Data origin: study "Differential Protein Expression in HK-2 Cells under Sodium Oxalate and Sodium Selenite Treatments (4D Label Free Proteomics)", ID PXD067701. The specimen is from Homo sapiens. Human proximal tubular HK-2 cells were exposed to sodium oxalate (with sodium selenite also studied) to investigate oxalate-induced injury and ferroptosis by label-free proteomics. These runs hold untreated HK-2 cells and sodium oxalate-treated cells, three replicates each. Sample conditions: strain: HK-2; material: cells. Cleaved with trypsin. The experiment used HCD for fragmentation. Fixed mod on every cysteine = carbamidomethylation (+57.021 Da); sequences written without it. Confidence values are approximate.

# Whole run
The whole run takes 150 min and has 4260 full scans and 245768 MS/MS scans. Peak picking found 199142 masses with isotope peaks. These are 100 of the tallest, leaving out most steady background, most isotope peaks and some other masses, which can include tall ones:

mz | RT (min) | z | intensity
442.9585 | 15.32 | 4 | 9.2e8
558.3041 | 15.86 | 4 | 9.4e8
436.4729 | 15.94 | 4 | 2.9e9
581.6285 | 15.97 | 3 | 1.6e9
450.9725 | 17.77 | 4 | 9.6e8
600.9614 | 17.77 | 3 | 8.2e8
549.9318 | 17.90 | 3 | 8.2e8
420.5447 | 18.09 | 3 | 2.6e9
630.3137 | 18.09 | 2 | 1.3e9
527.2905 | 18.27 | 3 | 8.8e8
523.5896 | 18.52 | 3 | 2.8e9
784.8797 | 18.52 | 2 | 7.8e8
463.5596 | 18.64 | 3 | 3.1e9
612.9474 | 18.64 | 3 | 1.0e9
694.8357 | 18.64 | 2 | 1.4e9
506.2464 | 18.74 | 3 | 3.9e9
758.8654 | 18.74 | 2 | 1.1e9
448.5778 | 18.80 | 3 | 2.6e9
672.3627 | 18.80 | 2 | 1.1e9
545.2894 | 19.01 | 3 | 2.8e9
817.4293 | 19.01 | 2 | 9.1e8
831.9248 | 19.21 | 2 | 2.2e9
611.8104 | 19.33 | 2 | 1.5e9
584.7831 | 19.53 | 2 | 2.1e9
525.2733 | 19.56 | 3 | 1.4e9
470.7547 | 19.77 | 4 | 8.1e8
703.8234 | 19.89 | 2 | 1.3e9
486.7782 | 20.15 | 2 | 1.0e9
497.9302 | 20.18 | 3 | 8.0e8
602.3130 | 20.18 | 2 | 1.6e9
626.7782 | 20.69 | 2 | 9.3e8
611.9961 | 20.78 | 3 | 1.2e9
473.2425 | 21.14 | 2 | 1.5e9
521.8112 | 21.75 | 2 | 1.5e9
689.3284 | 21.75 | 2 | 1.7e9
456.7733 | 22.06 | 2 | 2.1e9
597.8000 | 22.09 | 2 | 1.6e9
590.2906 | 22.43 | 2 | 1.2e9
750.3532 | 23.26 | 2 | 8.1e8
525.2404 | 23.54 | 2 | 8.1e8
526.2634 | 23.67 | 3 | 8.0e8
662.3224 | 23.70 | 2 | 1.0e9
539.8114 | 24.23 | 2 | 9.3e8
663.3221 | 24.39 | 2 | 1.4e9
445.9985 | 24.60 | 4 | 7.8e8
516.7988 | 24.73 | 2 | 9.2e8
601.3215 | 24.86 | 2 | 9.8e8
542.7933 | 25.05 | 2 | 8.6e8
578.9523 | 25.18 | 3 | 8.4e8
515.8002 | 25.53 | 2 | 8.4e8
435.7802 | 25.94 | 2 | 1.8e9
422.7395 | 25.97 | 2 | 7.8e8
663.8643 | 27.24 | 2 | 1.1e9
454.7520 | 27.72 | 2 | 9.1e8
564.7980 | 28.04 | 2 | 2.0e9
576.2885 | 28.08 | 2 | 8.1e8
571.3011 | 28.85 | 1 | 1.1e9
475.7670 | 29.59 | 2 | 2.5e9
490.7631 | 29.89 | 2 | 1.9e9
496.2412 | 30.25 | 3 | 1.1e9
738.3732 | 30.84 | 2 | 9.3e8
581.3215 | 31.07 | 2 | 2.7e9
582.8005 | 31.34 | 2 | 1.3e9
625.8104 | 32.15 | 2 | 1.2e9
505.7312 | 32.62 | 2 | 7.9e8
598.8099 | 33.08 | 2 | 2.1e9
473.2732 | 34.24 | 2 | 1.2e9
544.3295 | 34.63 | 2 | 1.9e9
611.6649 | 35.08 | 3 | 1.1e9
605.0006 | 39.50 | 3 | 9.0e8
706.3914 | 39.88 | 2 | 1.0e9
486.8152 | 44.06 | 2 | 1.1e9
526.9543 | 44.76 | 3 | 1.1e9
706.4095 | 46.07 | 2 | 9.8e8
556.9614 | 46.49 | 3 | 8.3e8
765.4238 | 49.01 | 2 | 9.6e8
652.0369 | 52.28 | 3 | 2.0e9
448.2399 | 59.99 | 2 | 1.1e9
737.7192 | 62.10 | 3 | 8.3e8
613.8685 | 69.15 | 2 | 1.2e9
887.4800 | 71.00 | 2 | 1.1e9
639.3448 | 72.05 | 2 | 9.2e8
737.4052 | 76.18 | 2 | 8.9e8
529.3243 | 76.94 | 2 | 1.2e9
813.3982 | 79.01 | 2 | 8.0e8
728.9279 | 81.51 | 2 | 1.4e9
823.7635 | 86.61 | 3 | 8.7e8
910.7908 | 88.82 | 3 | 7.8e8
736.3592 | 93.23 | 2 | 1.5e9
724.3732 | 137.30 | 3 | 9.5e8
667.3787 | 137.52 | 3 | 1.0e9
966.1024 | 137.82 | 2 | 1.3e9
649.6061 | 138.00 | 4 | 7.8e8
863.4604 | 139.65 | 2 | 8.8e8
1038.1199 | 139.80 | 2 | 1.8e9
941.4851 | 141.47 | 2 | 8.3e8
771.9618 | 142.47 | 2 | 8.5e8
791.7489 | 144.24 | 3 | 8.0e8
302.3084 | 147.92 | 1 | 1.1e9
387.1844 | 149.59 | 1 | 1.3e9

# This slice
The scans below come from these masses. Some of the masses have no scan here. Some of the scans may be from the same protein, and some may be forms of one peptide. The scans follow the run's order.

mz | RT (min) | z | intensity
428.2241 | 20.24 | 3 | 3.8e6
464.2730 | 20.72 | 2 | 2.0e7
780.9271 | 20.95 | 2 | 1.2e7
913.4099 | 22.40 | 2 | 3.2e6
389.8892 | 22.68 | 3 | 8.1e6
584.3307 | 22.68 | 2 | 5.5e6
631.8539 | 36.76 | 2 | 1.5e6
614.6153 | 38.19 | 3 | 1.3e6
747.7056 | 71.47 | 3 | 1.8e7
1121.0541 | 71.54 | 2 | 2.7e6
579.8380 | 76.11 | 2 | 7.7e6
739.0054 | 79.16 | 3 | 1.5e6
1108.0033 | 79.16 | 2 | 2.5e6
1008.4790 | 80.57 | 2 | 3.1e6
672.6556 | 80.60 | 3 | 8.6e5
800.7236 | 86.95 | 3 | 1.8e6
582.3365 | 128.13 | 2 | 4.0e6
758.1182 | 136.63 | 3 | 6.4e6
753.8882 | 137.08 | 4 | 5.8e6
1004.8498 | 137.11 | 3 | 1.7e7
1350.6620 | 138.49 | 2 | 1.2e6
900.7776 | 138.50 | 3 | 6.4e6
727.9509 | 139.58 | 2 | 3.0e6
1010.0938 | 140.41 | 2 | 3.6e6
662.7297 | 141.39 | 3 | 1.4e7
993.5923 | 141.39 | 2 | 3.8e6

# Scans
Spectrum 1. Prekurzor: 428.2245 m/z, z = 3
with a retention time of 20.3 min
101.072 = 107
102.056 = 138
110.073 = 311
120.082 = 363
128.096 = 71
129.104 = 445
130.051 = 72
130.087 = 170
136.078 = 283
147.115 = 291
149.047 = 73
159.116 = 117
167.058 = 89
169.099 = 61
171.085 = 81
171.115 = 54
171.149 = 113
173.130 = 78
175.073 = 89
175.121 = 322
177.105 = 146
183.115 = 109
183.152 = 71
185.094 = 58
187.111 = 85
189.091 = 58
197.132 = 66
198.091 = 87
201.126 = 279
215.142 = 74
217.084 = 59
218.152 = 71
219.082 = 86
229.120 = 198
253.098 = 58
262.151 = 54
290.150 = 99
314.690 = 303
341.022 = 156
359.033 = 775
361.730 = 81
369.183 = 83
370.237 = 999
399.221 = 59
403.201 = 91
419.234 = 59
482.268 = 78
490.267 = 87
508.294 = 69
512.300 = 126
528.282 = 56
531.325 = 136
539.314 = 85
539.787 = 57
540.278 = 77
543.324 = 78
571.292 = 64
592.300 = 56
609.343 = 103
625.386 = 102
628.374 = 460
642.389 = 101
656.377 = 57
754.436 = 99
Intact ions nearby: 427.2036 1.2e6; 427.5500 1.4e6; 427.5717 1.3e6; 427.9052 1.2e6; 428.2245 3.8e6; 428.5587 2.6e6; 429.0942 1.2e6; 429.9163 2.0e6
Candidate sequences: {"VDDAQEILHSR": 0.80}
Marked peaks: 175.121: y1 +R, 262.151: y2 +S, 512.300: y4 +LH, 625.386: y5 +I, 754.436: y6 +E, 592.300: y10^2, 187.111: a2, 101.072: Q immonium, 102.056: E immonium, 110.073: H immonium

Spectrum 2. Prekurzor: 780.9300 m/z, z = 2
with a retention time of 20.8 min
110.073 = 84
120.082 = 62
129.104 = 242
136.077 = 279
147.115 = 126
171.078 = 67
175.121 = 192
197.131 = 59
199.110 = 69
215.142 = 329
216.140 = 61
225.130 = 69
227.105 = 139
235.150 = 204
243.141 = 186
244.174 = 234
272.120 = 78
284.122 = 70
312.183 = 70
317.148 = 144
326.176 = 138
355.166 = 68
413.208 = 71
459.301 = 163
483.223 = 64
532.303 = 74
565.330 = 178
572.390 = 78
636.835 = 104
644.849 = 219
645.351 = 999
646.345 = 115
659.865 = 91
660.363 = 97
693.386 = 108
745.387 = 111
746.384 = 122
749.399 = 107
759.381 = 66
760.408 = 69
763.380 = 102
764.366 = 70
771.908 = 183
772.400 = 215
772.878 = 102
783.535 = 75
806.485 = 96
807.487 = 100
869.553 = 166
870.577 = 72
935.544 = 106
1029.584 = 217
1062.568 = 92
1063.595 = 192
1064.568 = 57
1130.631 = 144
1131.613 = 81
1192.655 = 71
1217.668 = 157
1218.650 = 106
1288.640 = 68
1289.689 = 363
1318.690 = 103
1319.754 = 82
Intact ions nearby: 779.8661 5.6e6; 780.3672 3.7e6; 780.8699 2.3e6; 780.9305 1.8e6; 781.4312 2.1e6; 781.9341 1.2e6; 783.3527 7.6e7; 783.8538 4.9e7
Candidate sequences: {"ELTSTCSPIISKPK": 0.99}
Marked peaks: 147.115: y1 +K, 459.301: y4 +SKP, 572.390: y5 +I, 869.553: y8 +SPI, 1029.584: y9 +C, 1130.631: y10 +T, 1217.668: y11 +S, 659.865: y12^2 +T, 243.141: b2 +EL, 129.104: y1-18, 326.176: b3-18, 413.208: b4-18, 215.142: a2, 771.908: p-18^2, 772.400: p-17^2, 660.363: y12^2 isotope

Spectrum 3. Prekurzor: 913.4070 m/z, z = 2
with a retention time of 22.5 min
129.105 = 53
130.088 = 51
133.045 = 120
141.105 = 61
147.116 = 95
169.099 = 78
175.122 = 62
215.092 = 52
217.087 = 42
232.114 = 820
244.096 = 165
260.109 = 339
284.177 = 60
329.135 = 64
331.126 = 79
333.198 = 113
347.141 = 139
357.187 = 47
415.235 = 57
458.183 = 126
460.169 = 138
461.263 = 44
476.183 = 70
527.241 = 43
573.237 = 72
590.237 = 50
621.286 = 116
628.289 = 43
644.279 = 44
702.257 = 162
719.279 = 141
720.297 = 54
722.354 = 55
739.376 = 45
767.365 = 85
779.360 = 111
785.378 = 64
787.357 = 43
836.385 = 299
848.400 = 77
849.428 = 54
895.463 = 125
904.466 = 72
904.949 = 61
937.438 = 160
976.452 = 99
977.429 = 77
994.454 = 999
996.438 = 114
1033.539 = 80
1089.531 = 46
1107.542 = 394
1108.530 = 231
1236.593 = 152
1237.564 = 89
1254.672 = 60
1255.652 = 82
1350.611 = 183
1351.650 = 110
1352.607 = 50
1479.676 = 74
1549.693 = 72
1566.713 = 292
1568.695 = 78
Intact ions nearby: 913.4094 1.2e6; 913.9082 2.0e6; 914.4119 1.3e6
Candidate sequences: {"CVSENEIGTGGTCQWK": 0.99}
Marked peaks: 147.116: y1 +K, 333.198: y2 +W, 461.263: y3 +Q, 621.286: y4 +C, 779.360: y6 +GT, 836.385: y7 +G, 937.438: y8 +T, 994.454: y9 +G, 1107.542: y10 +I, 1236.593: y11 +E, 1350.611: y12 +N, 1479.676: y13 +E, 1566.713: y14 +S, 260.109: b2 +CV, 347.141: b3 +S, 476.183: b4 +E, 590.237: b5 +N, 719.279: b6 +E, 129.105: y1-18, 130.088: y1-17, 976.452: y9-18, 977.429: y9-17, 1089.531: y10-18, 1549.693: y14-17, 329.135: b3-18, 458.183: b4-18, 702.257: b6-17, 133.045: a1, 232.114: a2, 244.096: internal EN

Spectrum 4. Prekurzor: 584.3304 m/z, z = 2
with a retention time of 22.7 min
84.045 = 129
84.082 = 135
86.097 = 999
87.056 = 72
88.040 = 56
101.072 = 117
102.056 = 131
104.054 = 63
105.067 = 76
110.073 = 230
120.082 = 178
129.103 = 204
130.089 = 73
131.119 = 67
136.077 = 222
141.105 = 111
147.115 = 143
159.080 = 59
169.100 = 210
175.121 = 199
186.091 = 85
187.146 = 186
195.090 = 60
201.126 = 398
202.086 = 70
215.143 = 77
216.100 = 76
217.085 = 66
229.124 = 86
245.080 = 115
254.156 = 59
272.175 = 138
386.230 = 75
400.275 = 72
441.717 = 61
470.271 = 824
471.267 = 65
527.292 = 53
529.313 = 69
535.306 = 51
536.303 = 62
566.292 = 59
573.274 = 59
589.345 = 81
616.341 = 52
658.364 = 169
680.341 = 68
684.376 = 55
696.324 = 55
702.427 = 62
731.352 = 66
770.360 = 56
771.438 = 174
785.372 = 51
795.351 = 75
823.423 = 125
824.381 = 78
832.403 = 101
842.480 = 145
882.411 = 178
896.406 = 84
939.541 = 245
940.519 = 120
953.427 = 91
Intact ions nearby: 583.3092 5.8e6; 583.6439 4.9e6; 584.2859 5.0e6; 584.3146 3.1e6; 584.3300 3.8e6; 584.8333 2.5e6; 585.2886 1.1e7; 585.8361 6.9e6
Candidate sequences: {"DLPALEEKPR": 0.99}
Marked peaks: 175.121: y1 +R, 272.175: y2 +P, 400.275: y3 +K, 529.313: y4 +E, 658.364: y5 +E, 771.438: y6 +L, 386.230: y6^2, 842.480: y7 +A, 939.541: y8 +P, 470.271: y8^2, 229.124: b2 +DL, 88.040: a1, 201.126: a2, 141.105: internal PA-28, 169.100: internal PA, 84.045: E-18 immonium, 84.082: K-17 immonium, 86.097: L/I immonium, 102.056: E immonium

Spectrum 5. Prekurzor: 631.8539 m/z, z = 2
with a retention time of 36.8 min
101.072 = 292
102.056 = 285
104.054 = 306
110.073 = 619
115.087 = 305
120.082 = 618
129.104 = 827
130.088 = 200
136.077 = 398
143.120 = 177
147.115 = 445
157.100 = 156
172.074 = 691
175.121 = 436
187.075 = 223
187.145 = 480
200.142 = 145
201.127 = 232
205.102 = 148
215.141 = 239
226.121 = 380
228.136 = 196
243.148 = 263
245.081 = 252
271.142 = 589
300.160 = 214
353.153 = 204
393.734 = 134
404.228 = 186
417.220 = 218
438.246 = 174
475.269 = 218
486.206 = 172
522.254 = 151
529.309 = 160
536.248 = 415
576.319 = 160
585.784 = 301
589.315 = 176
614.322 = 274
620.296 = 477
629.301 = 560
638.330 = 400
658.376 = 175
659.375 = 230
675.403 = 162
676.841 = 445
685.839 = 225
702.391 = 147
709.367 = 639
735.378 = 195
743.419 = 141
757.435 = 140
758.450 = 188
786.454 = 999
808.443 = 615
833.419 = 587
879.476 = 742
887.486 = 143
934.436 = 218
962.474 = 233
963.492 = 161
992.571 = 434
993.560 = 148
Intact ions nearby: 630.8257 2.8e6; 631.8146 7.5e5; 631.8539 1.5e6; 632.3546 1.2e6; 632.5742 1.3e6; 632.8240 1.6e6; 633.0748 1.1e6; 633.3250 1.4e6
Candidate sequences: {"GNVLAVAYATQR": 0.99}
Marked peaks: 175.121: y1 +R, 404.228: y3 +TQ, 475.269: y4 +A, 638.330: y5 +Y, 709.367: y6 +A, 808.443: y7 +V, 879.476: y8 +A, 992.571: y9 +L, 172.074: b2 +GN, 271.142: b3 +V, 438.246: b5-17, 243.148: a3, 101.072: Q immonium, 136.077: Y immonium

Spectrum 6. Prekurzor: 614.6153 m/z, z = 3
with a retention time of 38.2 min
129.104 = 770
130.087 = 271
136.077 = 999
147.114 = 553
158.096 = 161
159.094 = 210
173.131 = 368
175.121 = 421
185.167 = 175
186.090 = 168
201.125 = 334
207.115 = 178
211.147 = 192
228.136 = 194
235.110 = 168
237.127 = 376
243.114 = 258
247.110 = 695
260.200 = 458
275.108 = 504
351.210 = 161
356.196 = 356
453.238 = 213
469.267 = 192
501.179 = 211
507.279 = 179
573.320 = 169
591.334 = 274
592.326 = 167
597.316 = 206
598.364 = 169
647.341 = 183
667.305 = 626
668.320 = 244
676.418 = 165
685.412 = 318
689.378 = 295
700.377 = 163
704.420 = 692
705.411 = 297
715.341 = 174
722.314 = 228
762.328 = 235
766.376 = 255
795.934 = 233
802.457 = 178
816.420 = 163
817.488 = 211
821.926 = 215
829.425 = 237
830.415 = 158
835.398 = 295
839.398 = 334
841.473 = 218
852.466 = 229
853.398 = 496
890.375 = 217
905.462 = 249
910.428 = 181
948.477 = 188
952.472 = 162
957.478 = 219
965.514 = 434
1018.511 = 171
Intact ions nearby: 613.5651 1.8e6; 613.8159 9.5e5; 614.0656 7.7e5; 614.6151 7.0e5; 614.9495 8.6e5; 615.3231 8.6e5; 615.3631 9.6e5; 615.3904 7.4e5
Candidate sequences: {"DMGHSAYQVSVCAFNR": 0.90}
Marked peaks: 175.121: y1 +R, 507.279: y4 +AFN, 667.305: y5 +C, 766.376: y6 +V, 853.398: y7 +S, 952.472: y8 +V, 158.096: y1-17, 835.398: y7-18, 136.077: Y immonium

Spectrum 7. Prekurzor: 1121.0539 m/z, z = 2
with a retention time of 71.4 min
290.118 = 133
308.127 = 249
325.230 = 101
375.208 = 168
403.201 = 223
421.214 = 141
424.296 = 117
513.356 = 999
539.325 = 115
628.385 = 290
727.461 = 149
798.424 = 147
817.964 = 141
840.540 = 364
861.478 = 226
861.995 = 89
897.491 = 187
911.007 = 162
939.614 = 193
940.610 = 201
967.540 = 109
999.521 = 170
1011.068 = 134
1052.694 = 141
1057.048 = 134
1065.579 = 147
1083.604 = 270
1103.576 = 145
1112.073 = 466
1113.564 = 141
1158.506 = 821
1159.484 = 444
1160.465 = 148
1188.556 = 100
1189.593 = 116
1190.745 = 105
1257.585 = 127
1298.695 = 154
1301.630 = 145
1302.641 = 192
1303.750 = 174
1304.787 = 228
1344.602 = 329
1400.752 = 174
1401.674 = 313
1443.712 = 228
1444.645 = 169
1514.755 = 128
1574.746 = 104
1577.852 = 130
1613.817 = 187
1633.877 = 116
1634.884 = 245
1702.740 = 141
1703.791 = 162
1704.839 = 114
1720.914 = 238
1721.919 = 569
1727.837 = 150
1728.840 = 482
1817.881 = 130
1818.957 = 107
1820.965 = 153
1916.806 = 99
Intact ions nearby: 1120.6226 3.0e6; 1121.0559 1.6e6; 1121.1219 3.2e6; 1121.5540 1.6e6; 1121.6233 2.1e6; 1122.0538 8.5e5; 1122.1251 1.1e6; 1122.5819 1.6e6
Candidate sequences: {"KPVVDCVVSVPCFYTDAER": 0.90}
Marked peaks: 375.208: y3 +AER, 1158.506: y9, 1257.585: y10 +V, 1344.602: y11 +S, 1702.740: y14 +CVV, 325.230: b3 +KPV, 424.296: b4 +V, 539.325: b5 +D, 798.424: b7 +CV, 897.491: b8 +V, 1083.604: b10 +SV, 1065.579: b10-18
Likely interfering peptide: GYSLVSGGTDNHLVLVDLRPK, charge 2, m/z 1120.62; its peaks: 308.127: b3, 421.214: b4, 513.356: y4, 628.385: y5, 840.540: y7, 939.614: y8, 1052.694: y9, 1301.630: b13

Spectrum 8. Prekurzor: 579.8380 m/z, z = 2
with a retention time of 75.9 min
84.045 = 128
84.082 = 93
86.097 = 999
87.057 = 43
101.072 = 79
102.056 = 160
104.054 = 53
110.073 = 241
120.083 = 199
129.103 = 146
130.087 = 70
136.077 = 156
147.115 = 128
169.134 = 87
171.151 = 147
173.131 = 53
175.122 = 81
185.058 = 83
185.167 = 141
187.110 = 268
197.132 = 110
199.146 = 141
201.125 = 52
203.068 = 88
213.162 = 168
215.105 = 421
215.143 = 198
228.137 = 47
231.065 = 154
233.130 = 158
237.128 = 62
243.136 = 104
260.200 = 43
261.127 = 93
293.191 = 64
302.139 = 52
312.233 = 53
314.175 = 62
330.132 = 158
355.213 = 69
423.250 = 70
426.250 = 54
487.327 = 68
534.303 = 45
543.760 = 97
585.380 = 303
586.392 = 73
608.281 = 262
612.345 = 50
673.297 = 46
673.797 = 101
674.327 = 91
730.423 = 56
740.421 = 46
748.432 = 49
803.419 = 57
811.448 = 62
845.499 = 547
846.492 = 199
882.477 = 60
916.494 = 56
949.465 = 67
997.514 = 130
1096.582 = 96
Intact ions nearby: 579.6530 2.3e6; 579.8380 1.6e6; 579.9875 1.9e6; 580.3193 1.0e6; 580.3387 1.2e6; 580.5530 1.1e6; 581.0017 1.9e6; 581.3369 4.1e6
Candidate sequences: {"DVVPYPISLR": 0.98}
Marked peaks: 175.122: y1 +R, 585.380: y5, 293.191: y5^2, 748.432: y6 +Y, 845.499: y7 +P, 423.250: y7^2, 215.105: b2 +DV, 314.175: b3 +V, 730.423: y6-18, 187.110: a2, 86.097: L/I immonium, 136.077: Y immonium

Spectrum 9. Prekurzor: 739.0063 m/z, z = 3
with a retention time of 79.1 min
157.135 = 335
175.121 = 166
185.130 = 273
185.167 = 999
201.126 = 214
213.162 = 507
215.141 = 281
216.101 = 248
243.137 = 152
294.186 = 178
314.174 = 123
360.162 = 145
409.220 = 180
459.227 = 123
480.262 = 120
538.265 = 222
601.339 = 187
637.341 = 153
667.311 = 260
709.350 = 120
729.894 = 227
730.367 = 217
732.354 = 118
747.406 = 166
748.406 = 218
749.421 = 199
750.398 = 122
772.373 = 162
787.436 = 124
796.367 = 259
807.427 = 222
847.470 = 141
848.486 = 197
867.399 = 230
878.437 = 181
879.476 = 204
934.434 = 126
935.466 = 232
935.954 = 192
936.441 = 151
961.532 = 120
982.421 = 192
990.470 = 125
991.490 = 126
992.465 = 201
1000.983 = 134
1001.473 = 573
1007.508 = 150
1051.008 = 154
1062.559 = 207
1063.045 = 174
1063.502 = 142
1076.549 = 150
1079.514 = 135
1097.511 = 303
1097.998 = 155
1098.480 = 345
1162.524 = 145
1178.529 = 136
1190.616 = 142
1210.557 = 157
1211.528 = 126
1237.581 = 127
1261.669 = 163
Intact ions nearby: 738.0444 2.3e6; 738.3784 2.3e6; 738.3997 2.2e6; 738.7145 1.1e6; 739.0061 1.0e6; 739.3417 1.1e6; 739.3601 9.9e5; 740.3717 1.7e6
Candidate sequences: {"VIDFDENTALDDAEEESFR": 0.90}
Marked peaks: 175.121: y1 +R, 409.220: y3 +SF, 538.265: y4 +E, 667.311: y5 +E, 796.367: y6 +E, 867.399: y7 +A, 982.421: y8 +D, 213.162: b2 +VI, 934.434: b8, 185.167: a2

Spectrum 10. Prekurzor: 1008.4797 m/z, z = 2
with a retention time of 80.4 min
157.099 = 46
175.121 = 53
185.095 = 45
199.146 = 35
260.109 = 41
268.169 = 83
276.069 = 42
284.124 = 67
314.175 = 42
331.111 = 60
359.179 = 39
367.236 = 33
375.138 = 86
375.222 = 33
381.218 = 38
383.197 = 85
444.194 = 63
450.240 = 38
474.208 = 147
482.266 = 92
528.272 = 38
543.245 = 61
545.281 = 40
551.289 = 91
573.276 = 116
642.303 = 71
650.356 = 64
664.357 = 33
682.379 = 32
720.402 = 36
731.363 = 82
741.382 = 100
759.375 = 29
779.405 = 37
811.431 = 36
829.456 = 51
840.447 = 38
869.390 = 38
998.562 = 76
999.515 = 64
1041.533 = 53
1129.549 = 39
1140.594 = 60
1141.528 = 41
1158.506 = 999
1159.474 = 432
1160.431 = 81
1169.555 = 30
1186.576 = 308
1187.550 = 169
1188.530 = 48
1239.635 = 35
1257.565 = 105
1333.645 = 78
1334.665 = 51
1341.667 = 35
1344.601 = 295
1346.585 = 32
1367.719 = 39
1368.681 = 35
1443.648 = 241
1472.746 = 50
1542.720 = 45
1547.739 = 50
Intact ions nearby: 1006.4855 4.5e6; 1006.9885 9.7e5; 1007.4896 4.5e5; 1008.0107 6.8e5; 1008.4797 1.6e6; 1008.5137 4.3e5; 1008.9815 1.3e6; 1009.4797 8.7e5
Compared with scan 7, this peptide measures about 225.15 Da lighter. Shared peaks include that scan's y9, y10 and y11. Shifted by that mass: that scan's b4 to 199.146 (b2 here), b5 to 314.175 (b3 here), b7 to 573.276 (b5 here).
Candidate sequences: {"VVDCVVSVPCFYTDAER": 0.99}
Marked peaks: 175.121: y1 +R, 1158.506: y9, 1257.565: y10 +V, 1344.601: y11 +S, 1443.648: y12 +V, 1542.720: y13 +V, 199.146: b2 +VV, 314.175: b3 +D, 474.208: b4 +C, 573.276: b5 +V, 759.375: b7 +VS, 741.382: b7-18, 840.447: b8-18, 545.281: a5, 359.179: internal CVV, 375.138: internal VDC, 444.194: internal SVPC

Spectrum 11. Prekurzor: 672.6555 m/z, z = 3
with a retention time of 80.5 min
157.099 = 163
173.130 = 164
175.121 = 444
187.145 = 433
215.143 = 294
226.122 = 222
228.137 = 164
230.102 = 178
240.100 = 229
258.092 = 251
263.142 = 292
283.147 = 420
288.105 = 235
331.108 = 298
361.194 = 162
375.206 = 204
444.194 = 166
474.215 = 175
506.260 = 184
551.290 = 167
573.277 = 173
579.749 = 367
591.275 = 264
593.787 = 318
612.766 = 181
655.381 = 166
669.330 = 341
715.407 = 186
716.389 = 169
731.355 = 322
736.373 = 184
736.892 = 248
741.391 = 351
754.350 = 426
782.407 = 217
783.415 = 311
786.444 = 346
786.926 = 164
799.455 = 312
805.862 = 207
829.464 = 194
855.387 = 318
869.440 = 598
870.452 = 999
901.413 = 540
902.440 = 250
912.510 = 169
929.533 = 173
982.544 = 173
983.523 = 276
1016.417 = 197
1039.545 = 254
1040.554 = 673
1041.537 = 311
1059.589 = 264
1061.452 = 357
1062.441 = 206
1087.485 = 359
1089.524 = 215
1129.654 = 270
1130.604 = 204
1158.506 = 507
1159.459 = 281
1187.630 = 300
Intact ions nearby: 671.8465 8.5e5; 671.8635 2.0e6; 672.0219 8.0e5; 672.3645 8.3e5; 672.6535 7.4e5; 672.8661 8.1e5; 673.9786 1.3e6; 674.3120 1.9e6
The same neutral mass as scan 10, in a different charge state and at about the same time. Recurring here: that scan's b4, b5, y1 and y9.
Candidate sequences: {"VVDCVVSVPCFYTDAER": 0.90}
Marked peaks: 175.121: y1 +R, 375.206: y3 +AE, 591.275: y5 +TD, 754.350: y6 +Y, 901.413: y7 +F, 1061.452: y8 +C, 1158.506: y9 +P, 579.749: y9^2, 474.215: b4, 573.277: b5 +V

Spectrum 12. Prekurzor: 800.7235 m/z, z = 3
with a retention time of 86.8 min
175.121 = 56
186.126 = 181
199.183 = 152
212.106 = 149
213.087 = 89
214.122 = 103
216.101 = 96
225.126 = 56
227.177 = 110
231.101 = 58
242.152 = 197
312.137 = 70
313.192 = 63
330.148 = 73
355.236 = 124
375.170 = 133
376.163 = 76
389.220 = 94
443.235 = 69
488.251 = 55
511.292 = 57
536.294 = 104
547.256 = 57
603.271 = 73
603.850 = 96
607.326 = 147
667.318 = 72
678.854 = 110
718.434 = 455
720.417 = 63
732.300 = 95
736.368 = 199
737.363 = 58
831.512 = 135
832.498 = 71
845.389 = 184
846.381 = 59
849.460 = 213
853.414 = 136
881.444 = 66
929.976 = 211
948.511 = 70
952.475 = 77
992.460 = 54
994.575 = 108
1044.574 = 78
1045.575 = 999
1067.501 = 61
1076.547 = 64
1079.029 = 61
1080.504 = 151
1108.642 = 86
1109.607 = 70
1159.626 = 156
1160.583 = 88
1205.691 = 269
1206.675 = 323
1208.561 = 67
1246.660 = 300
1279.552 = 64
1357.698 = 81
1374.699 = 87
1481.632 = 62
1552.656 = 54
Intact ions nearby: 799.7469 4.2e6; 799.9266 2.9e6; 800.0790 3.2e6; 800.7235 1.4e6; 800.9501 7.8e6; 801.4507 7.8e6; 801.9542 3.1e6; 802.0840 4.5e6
Against scan 6, this peptide measures about 558.32 Da heavier. The peaks in common include scan 6's y1, y5, y7 and y8.
Candidate sequences: {"NVVFVDMGHSAYQVSVCAFNR": 0.90}
Marked peaks: 175.121: y1 +R, 667.318: y5, 853.414: y7 +SV, 952.475: y8 +V, 214.122: b2 +NV, 313.192: b3 +V, 375.170: y6-17^2, 443.235: b4-17, 845.389: b8-17, 186.126: a2
Likely interfering peptide: LLQSNPVLEAFGNAK, charge 2, m/z 800.95; its peaks: 227.177: b2, 355.236: b3, 389.220: y4, 536.294: y5, 607.326: y6, 736.368: y7, 849.460: y8, 994.575: b9, 1159.626: y11, 1246.660: y12

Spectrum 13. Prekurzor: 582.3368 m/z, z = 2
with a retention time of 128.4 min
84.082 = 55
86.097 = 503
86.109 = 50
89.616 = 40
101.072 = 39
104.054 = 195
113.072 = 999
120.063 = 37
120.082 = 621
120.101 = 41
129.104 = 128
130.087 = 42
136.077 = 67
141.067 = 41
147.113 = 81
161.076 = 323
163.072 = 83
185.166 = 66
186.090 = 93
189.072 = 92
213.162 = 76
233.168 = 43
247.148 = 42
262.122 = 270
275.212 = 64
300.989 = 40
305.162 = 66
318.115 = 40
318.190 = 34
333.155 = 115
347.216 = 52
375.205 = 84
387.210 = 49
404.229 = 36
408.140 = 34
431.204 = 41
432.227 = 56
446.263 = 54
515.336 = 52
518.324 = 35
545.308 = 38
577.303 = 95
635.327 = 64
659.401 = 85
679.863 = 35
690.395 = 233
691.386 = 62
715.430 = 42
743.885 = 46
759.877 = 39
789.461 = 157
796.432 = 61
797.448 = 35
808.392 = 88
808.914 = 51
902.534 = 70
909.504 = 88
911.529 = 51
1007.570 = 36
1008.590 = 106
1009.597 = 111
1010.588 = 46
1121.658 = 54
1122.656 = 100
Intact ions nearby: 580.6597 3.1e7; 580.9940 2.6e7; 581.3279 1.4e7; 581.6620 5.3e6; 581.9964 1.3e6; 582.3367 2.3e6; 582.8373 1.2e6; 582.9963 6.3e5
Candidate sequences: {"GGFLVIMDALK": 0.99}
Marked peaks: 147.113: y1 +K, 446.263: y4 +DAL, 577.303: y5 +M, 690.395: y6 +I, 789.461: y7 +V, 902.534: y8 +L, 262.122: b3 +GGF, 375.205: b4 +L, 129.104: y1-18, 130.087: y1-17, 545.308: y10-17^2, 318.115: internal MDA, 84.082: K-17 immonium, 86.097: L/I immonium, 104.054: M immonium, 120.082: F immonium

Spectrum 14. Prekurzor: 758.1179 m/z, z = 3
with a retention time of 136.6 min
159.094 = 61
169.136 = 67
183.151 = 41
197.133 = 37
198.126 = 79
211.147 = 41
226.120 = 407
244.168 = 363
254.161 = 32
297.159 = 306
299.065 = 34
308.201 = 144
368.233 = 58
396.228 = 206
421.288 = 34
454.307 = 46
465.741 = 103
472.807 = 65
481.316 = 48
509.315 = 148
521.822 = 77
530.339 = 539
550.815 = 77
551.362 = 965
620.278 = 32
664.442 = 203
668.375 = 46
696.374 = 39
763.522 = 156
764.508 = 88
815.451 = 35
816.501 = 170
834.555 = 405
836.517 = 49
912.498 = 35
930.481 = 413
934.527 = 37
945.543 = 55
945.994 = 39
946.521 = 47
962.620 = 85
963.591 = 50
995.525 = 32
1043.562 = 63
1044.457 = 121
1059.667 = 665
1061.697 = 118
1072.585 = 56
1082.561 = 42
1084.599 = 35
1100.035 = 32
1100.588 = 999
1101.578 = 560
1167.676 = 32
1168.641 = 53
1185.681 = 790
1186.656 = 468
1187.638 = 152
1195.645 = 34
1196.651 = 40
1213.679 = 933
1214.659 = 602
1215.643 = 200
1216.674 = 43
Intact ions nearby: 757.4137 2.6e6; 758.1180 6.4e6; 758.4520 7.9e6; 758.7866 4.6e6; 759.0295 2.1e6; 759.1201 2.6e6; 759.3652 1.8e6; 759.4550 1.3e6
Candidate sequences: {"RPLEATFDLGIPQAVLPPLPK": 0.99}
Marked peaks: 244.168: y2 +PK, 454.307: y4 +PL, 551.362: y5 +P, 664.442: y6 +L, 763.522: y7 +V, 834.555: y8 +A, 962.620: y9 +Q, 1059.667: y10 +P, 530.339: y10^2, 254.161: b2 +RP, 668.375: b6, 815.451: b7 +F, 930.481: b8 +D, 465.741: b8^2, 1043.562: b9 +L, 1100.588: b10 +G, 1213.679: b11 +I, 521.822: y10-17^2, 1082.561: b10-18, 1195.645: b11-18, 1196.651: b11-17, 1072.585: a10, 1185.681: a11, 183.151: internal PL-28, 198.126: internal PQ-28, 211.147: internal PL, 226.120: internal PQ, 297.159: internal PQA, 308.201: internal LPP, 396.228: internal GIPQ, 421.288: internal LPPL, 509.315: internal PQAVL

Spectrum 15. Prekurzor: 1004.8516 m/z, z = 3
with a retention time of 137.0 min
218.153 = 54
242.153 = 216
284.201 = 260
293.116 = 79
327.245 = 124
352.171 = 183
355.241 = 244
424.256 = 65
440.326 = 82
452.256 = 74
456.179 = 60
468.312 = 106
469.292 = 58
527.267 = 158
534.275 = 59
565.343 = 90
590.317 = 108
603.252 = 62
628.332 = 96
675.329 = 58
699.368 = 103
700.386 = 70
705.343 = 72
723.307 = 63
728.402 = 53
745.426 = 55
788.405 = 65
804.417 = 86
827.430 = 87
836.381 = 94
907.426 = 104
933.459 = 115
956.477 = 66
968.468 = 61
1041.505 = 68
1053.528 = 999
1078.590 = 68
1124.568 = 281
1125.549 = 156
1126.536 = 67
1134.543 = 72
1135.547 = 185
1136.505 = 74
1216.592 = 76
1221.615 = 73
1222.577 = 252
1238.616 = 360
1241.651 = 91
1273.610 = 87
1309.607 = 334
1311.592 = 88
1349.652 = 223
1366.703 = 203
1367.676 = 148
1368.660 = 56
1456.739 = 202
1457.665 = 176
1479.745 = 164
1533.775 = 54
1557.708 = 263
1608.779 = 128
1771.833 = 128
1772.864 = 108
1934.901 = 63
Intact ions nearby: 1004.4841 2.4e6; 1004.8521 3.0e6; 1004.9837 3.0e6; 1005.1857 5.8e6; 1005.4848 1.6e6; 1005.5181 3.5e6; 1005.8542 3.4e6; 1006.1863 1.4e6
Candidate sequences: {"LGLALNYSVFYYEIQNAPEQACHLAK": 0.99}
Marked peaks: 218.153: y2 +AK, 628.332: y5 +CHL, 699.368: y6 +A, 827.430: y7 +Q, 956.477: y8 +E, 1053.528: y9 +P, 527.267: y9^2, 1124.568: y10 +A, 1238.616: y11 +N, 1479.745: y13 +IQ, 1608.779: y14 +E, 1771.833: y15 +Y, 1934.901: y16 +Y, 1041.505: y17^2 +F, 1134.543: y19^2 +SV, 284.201: b3 +LGL, 355.241: b4 +A, 468.312: b5 +L, 745.426: b7 +NY, 1078.590: b10 +SVF, 1241.651: b11 +Y, 1533.775: b13 +YE, 1349.652: y12-17, 675.329: y12-17^2, 1125.549: y19-18^2, 565.343: b6-17, 728.402: b7-17, 327.245: a4, 440.326: a5, 242.153: internal IQ, 293.116: internal YE, 456.179: internal YYE, 603.252: internal FYYE

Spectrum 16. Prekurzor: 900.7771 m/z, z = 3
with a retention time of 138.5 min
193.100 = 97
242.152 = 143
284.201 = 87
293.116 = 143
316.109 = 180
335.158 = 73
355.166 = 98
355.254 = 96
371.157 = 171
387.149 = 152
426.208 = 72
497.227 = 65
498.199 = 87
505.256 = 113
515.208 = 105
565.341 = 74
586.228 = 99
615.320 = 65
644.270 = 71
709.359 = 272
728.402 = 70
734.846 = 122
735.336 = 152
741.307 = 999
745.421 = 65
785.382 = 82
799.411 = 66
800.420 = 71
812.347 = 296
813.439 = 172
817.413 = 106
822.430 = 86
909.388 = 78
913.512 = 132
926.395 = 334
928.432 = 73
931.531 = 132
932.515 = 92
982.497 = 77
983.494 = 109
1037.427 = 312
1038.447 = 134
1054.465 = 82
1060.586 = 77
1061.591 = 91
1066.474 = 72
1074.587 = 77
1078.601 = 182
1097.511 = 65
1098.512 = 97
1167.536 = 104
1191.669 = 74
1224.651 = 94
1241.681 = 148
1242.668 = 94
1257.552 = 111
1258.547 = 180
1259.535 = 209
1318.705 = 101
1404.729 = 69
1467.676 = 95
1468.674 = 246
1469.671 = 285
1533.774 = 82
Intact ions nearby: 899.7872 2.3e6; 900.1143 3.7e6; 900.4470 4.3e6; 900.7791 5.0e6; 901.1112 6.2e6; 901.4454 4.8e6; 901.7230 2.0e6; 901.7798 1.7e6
Against scan 15, the neutral mass is about 312.22 Da lighter. Shared peaks include that scan's b3, b7, b10 and b13. Moved by the same mass, divided by the ion's charge: scan 15's y5 to 316.109 (y2 here), y6 to 387.149 (y3 here), y7 to 515.208 (y4 here), y9 to 741.307 (y6 here), y9^2 to 371.157 (y6^2 here).
Candidate sequences: {"LGLALNYSVFYYEIQNAPEQACH": 0.99}
Marked peaks: 316.109: y2 +CH, 387.149: y3 +A, 515.208: y4 +Q, 741.307: y6 +PE, 371.157: y6^2, 812.347: y7 +A, 926.395: y8 +N, 1054.465: y9 +Q, 1167.536: y10 +I, 284.201: b3 +LGL, 745.421: b7, 931.531: b9 +SV, 1078.601: b10 +F, 1241.681: b11 +Y, 1404.729: b12 +Y, 1533.774: b13 +E, 1037.427: y9-17, 565.341: b6-17, 728.402: b7-17, 913.512: b9-18, 1060.586: b10-18, 1061.591: b10-17, 1224.651: b11-17, 242.152: internal IQ, 293.116: internal YE, 355.166: internal PEQ

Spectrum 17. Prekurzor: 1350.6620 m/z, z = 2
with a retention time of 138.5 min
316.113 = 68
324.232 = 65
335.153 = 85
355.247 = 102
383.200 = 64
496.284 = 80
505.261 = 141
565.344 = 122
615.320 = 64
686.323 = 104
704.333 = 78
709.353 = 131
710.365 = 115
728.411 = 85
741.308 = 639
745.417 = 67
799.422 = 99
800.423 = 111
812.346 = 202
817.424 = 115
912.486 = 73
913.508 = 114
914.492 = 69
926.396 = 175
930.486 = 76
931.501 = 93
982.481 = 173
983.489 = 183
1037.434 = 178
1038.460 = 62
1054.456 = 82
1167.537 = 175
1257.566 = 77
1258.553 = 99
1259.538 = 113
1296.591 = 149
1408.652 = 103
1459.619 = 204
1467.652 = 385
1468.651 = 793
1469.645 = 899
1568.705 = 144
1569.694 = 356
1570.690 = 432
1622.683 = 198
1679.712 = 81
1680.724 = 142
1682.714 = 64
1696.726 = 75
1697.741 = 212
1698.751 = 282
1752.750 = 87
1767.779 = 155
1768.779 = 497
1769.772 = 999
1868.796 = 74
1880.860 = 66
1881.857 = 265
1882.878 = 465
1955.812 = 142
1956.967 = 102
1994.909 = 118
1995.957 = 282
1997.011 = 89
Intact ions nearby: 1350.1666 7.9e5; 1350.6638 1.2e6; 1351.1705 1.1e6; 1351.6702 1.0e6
Same neutral mass as scan 16, at another charge and at about the same time. Recurring here: scan 16's b7, y2, y6, y7, y8, y9 and y10.
Candidate sequences: {"LGLALNYSVFYYEIQNAPEQACH": 0.99}
Marked peaks: 316.113: y2 +CH, 741.308: y6, 812.346: y7 +A, 926.396: y8 +N, 1054.456: y9 +Q, 1167.537: y10 +I, 1296.591: y11 +E, 1459.619: y12 +Y, 1622.683: y13 +Y, 1769.772: y14 +F, 1868.796: y15 +V, 745.417: b7, 1037.434: y9-17, 1752.750: y14-17, 565.344: b6-17, 728.411: b7-17, 913.508: b9-18, 914.492: b9-17

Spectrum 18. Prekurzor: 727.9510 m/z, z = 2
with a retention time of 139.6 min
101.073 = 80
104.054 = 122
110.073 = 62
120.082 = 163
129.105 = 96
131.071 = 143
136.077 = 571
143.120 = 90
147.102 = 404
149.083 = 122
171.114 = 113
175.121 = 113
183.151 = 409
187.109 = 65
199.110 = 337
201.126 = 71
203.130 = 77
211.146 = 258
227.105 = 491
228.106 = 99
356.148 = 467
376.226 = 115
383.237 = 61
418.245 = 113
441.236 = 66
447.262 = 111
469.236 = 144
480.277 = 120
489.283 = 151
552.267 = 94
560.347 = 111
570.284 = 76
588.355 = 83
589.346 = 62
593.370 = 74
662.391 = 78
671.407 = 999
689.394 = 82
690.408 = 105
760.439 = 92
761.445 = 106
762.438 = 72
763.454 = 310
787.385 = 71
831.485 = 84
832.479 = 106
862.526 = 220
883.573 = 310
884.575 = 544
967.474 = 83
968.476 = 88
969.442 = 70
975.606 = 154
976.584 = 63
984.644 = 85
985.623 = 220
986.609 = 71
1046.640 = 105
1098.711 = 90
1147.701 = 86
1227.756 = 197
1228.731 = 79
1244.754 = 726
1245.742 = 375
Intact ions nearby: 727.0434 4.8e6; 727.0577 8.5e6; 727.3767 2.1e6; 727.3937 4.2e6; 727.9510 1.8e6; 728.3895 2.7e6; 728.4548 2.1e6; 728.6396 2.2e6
Candidate sequences: {"LPPTALVGLITFGR": 0.99}
Marked peaks: 175.121: y1 +R, 763.454: y7, 1046.640: y10 +ALV, 1147.701: y11 +T, 1244.754: y12 +P, 671.407: y13^2 +P, 211.146: b2 +LP, 480.277: b5 +PTA, 593.370: b6 +L, 862.526: b9 +VGL, 975.606: b10 +I, 689.394: y6-17, 662.391: y13-18^2, 183.151: a2, 120.082: F immonium

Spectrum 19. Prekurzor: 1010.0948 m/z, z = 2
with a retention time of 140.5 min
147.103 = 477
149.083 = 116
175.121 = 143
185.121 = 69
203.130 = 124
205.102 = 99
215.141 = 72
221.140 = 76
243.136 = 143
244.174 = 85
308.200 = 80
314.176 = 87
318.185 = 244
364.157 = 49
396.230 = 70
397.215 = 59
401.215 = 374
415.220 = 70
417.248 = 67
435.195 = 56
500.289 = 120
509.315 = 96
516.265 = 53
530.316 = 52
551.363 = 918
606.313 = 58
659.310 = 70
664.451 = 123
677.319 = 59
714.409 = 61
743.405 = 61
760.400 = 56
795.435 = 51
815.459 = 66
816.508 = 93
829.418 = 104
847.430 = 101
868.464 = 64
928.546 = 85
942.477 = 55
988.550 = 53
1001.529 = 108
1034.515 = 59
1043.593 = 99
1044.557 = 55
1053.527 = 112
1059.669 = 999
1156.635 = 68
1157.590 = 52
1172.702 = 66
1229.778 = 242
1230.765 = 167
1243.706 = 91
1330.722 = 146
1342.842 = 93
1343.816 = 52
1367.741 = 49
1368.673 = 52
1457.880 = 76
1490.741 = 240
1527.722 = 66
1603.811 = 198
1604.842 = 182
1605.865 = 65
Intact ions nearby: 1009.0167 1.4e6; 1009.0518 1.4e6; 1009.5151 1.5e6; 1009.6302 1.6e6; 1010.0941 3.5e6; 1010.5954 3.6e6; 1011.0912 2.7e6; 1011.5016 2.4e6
Against scan 14, this peptide measures about 253.16 Da lighter. The peaks in common include that scan's y5, y6 and y10. Moved by the same mass: scan 14's b6 to 415.220 (b4 here), b8 to 677.319 (b6 here), b10 to 847.430 (b8 here).
Candidate sequences: {"LEATFDLGIPQAVLPPLPK": 0.99}
Marked peaks: 551.363: y5, 664.451: y6 +L, 1059.669: y10, 1229.778: y12 +GI, 1342.842: y13 +L, 1457.880: y14 +D, 243.136: b2 +LE, 314.176: b3 +A, 415.220: b4 +T, 677.319: b6 +FD, 847.430: b8 +LG, 397.215: b4-18, 659.310: b6-18, 829.418: b8-18, 215.141: a2, 308.200: internal LPP, 364.157: internal TFD, 396.230: internal GIPQ, 435.195: internal ATFD, 509.315: internal PQAVL

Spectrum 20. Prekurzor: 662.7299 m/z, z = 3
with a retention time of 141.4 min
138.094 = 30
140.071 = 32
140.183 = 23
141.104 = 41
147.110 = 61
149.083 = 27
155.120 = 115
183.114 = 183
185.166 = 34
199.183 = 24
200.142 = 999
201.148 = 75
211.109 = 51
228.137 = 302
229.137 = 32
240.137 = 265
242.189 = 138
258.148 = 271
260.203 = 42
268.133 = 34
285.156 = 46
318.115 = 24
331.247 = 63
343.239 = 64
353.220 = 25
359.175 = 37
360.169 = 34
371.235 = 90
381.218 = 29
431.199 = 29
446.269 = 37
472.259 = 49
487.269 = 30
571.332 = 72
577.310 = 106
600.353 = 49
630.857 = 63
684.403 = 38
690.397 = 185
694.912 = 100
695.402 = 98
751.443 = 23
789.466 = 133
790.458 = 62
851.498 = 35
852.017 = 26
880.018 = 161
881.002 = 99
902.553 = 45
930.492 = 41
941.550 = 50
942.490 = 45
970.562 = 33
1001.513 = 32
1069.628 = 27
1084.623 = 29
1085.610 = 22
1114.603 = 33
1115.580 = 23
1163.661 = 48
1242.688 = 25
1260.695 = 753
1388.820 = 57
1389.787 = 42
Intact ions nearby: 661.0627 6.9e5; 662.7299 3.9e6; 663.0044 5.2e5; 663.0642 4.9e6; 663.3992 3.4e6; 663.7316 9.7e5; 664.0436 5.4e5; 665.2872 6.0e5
Compared with scan 13, this peptide measures about 822.51 Da heavier. Shared peaks include that scan's y4, y5, y6, y7 and y8. Moved by the same mass: that scan's b3 to 1084.623 (b11 here).
Candidate sequences: {"NLGSLLKPGGFLVIMDALK": 0.99}
Marked peaks: 260.203: y2 +LK, 446.269: y4 +DA, 577.310: y5 +M, 690.397: y6 +I, 789.466: y7 +V, 902.553: y8 +L, 1163.661: y11 +GGF, 1260.695: y12 +P, 630.857: y12^2, 1388.820: y13 +K, 694.912: y13^2, 751.443: y14^2 +L, 851.498: y16^2 +SL, 880.018: y17^2 +G, 228.137: b2 +NL, 285.156: b3 +G, 1084.623: b11, 242.189: y2-18, 1242.688: y12-18, 211.109: b2-17, 268.133: b3-17, 200.142: a2, 240.137: internal LGS-18, 258.148: internal LGS, 318.115: internal MDA, 359.175: internal PGGF, 371.235: internal LGSL, 431.199: internal IMDA, 472.259: internal PGGFL, 571.332: internal PGGFLV

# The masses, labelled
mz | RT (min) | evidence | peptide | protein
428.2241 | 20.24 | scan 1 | VDDAQEILHSR (uncertain) | SEC23A, if the peptide is right
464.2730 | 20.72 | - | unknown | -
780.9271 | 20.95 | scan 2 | ELTSTCSPIISKPK | HSPA4
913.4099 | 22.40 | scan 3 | CVSENEIGTGGTCQWK | SEC23A
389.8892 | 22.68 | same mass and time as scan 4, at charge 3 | DLPALEEKPR | HSPA4
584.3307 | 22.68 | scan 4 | DLPALEEKPR | HSPA4
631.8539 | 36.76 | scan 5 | GNVLAVAYATQR | DPP3
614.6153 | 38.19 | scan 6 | DMGHSAYQVSVCAFNR | HSPA4
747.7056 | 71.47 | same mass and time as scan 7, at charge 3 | KPVVDCVVSVPCFYTDAER | HSPA4
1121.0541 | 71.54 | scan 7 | KPVVDCVVSVPCFYTDAER | HSPA4
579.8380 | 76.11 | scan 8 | DVVPYPISLR | HSPA4
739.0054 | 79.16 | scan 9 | VIDFDENTALDDAEEESFR | RCN2
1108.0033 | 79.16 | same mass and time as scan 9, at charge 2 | VIDFDENTALDDAEEESFR | RCN2
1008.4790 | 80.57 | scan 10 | VVDCVVSVPCFYTDAER | HSPA4
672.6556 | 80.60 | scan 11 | VVDCVVSVPCFYTDAER | HSPA4
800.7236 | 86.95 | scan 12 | NVVFVDMGHSAYQVSVCAFNR | HSPA4
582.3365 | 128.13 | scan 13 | GGFLVIMDALK | NNMT
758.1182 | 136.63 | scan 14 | RPLEATFDLGIPQAVLPPLPK | MBNL1
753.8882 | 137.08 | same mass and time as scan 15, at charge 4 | LGLALNYSVFYYEIQNAPEQACHLAK | YWHAG
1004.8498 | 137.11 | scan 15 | LGLALNYSVFYYEIQNAPEQACHLAK | YWHAG
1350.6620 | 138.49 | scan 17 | LGLALNYSVFYYEIQNAPEQACH | YWHAG
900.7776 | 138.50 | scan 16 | LGLALNYSVFYYEIQNAPEQACH | YWHAG
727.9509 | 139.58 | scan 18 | LPPTALVGLITFGR | SEC23A
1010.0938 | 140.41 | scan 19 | LEATFDLGIPQAVLPPLPK | MBNL1
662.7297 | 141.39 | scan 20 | NLGSLLKPGGFLVIMDALK | NNMT
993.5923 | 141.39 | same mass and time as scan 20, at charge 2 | NLGSLLKPGGFLVIMDALK | NNMT

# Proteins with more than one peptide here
- Scans 2, 4, 6, 7, 8, 10, 11 and 12: 7 peptides of Heat shock 70 kDa protein 4 (HSPA4, P34932). These scans cover residues 135-153, 187-217, 396-405 and 774-787 of its 840 residues.
- Scans 3 and 18: 2 peptides of Protein transport protein Sec23A (SEC23A, Q15436). These scans cover residues 158-171 and 432-447 of its 765 residues. Scan 1 may belong here too.
- Scans 13 and 20: 2 peptides of Nicotinamide N-methyltransferase (NNMT, P40261). These scans cover residues 182-200 of its 264 residues.
- Scans 14 and 19: 2 peptides of Muscleblind-like protein 1 (MBNL1, Q9NR56). These scans cover residues 279-299 of its 388 residues.
- Scans 15, 16 and 17: 2 peptides of 14-3-3 protein gamma (YWHAG, P61981). These scans cover residues 173-198 of its 247 residues.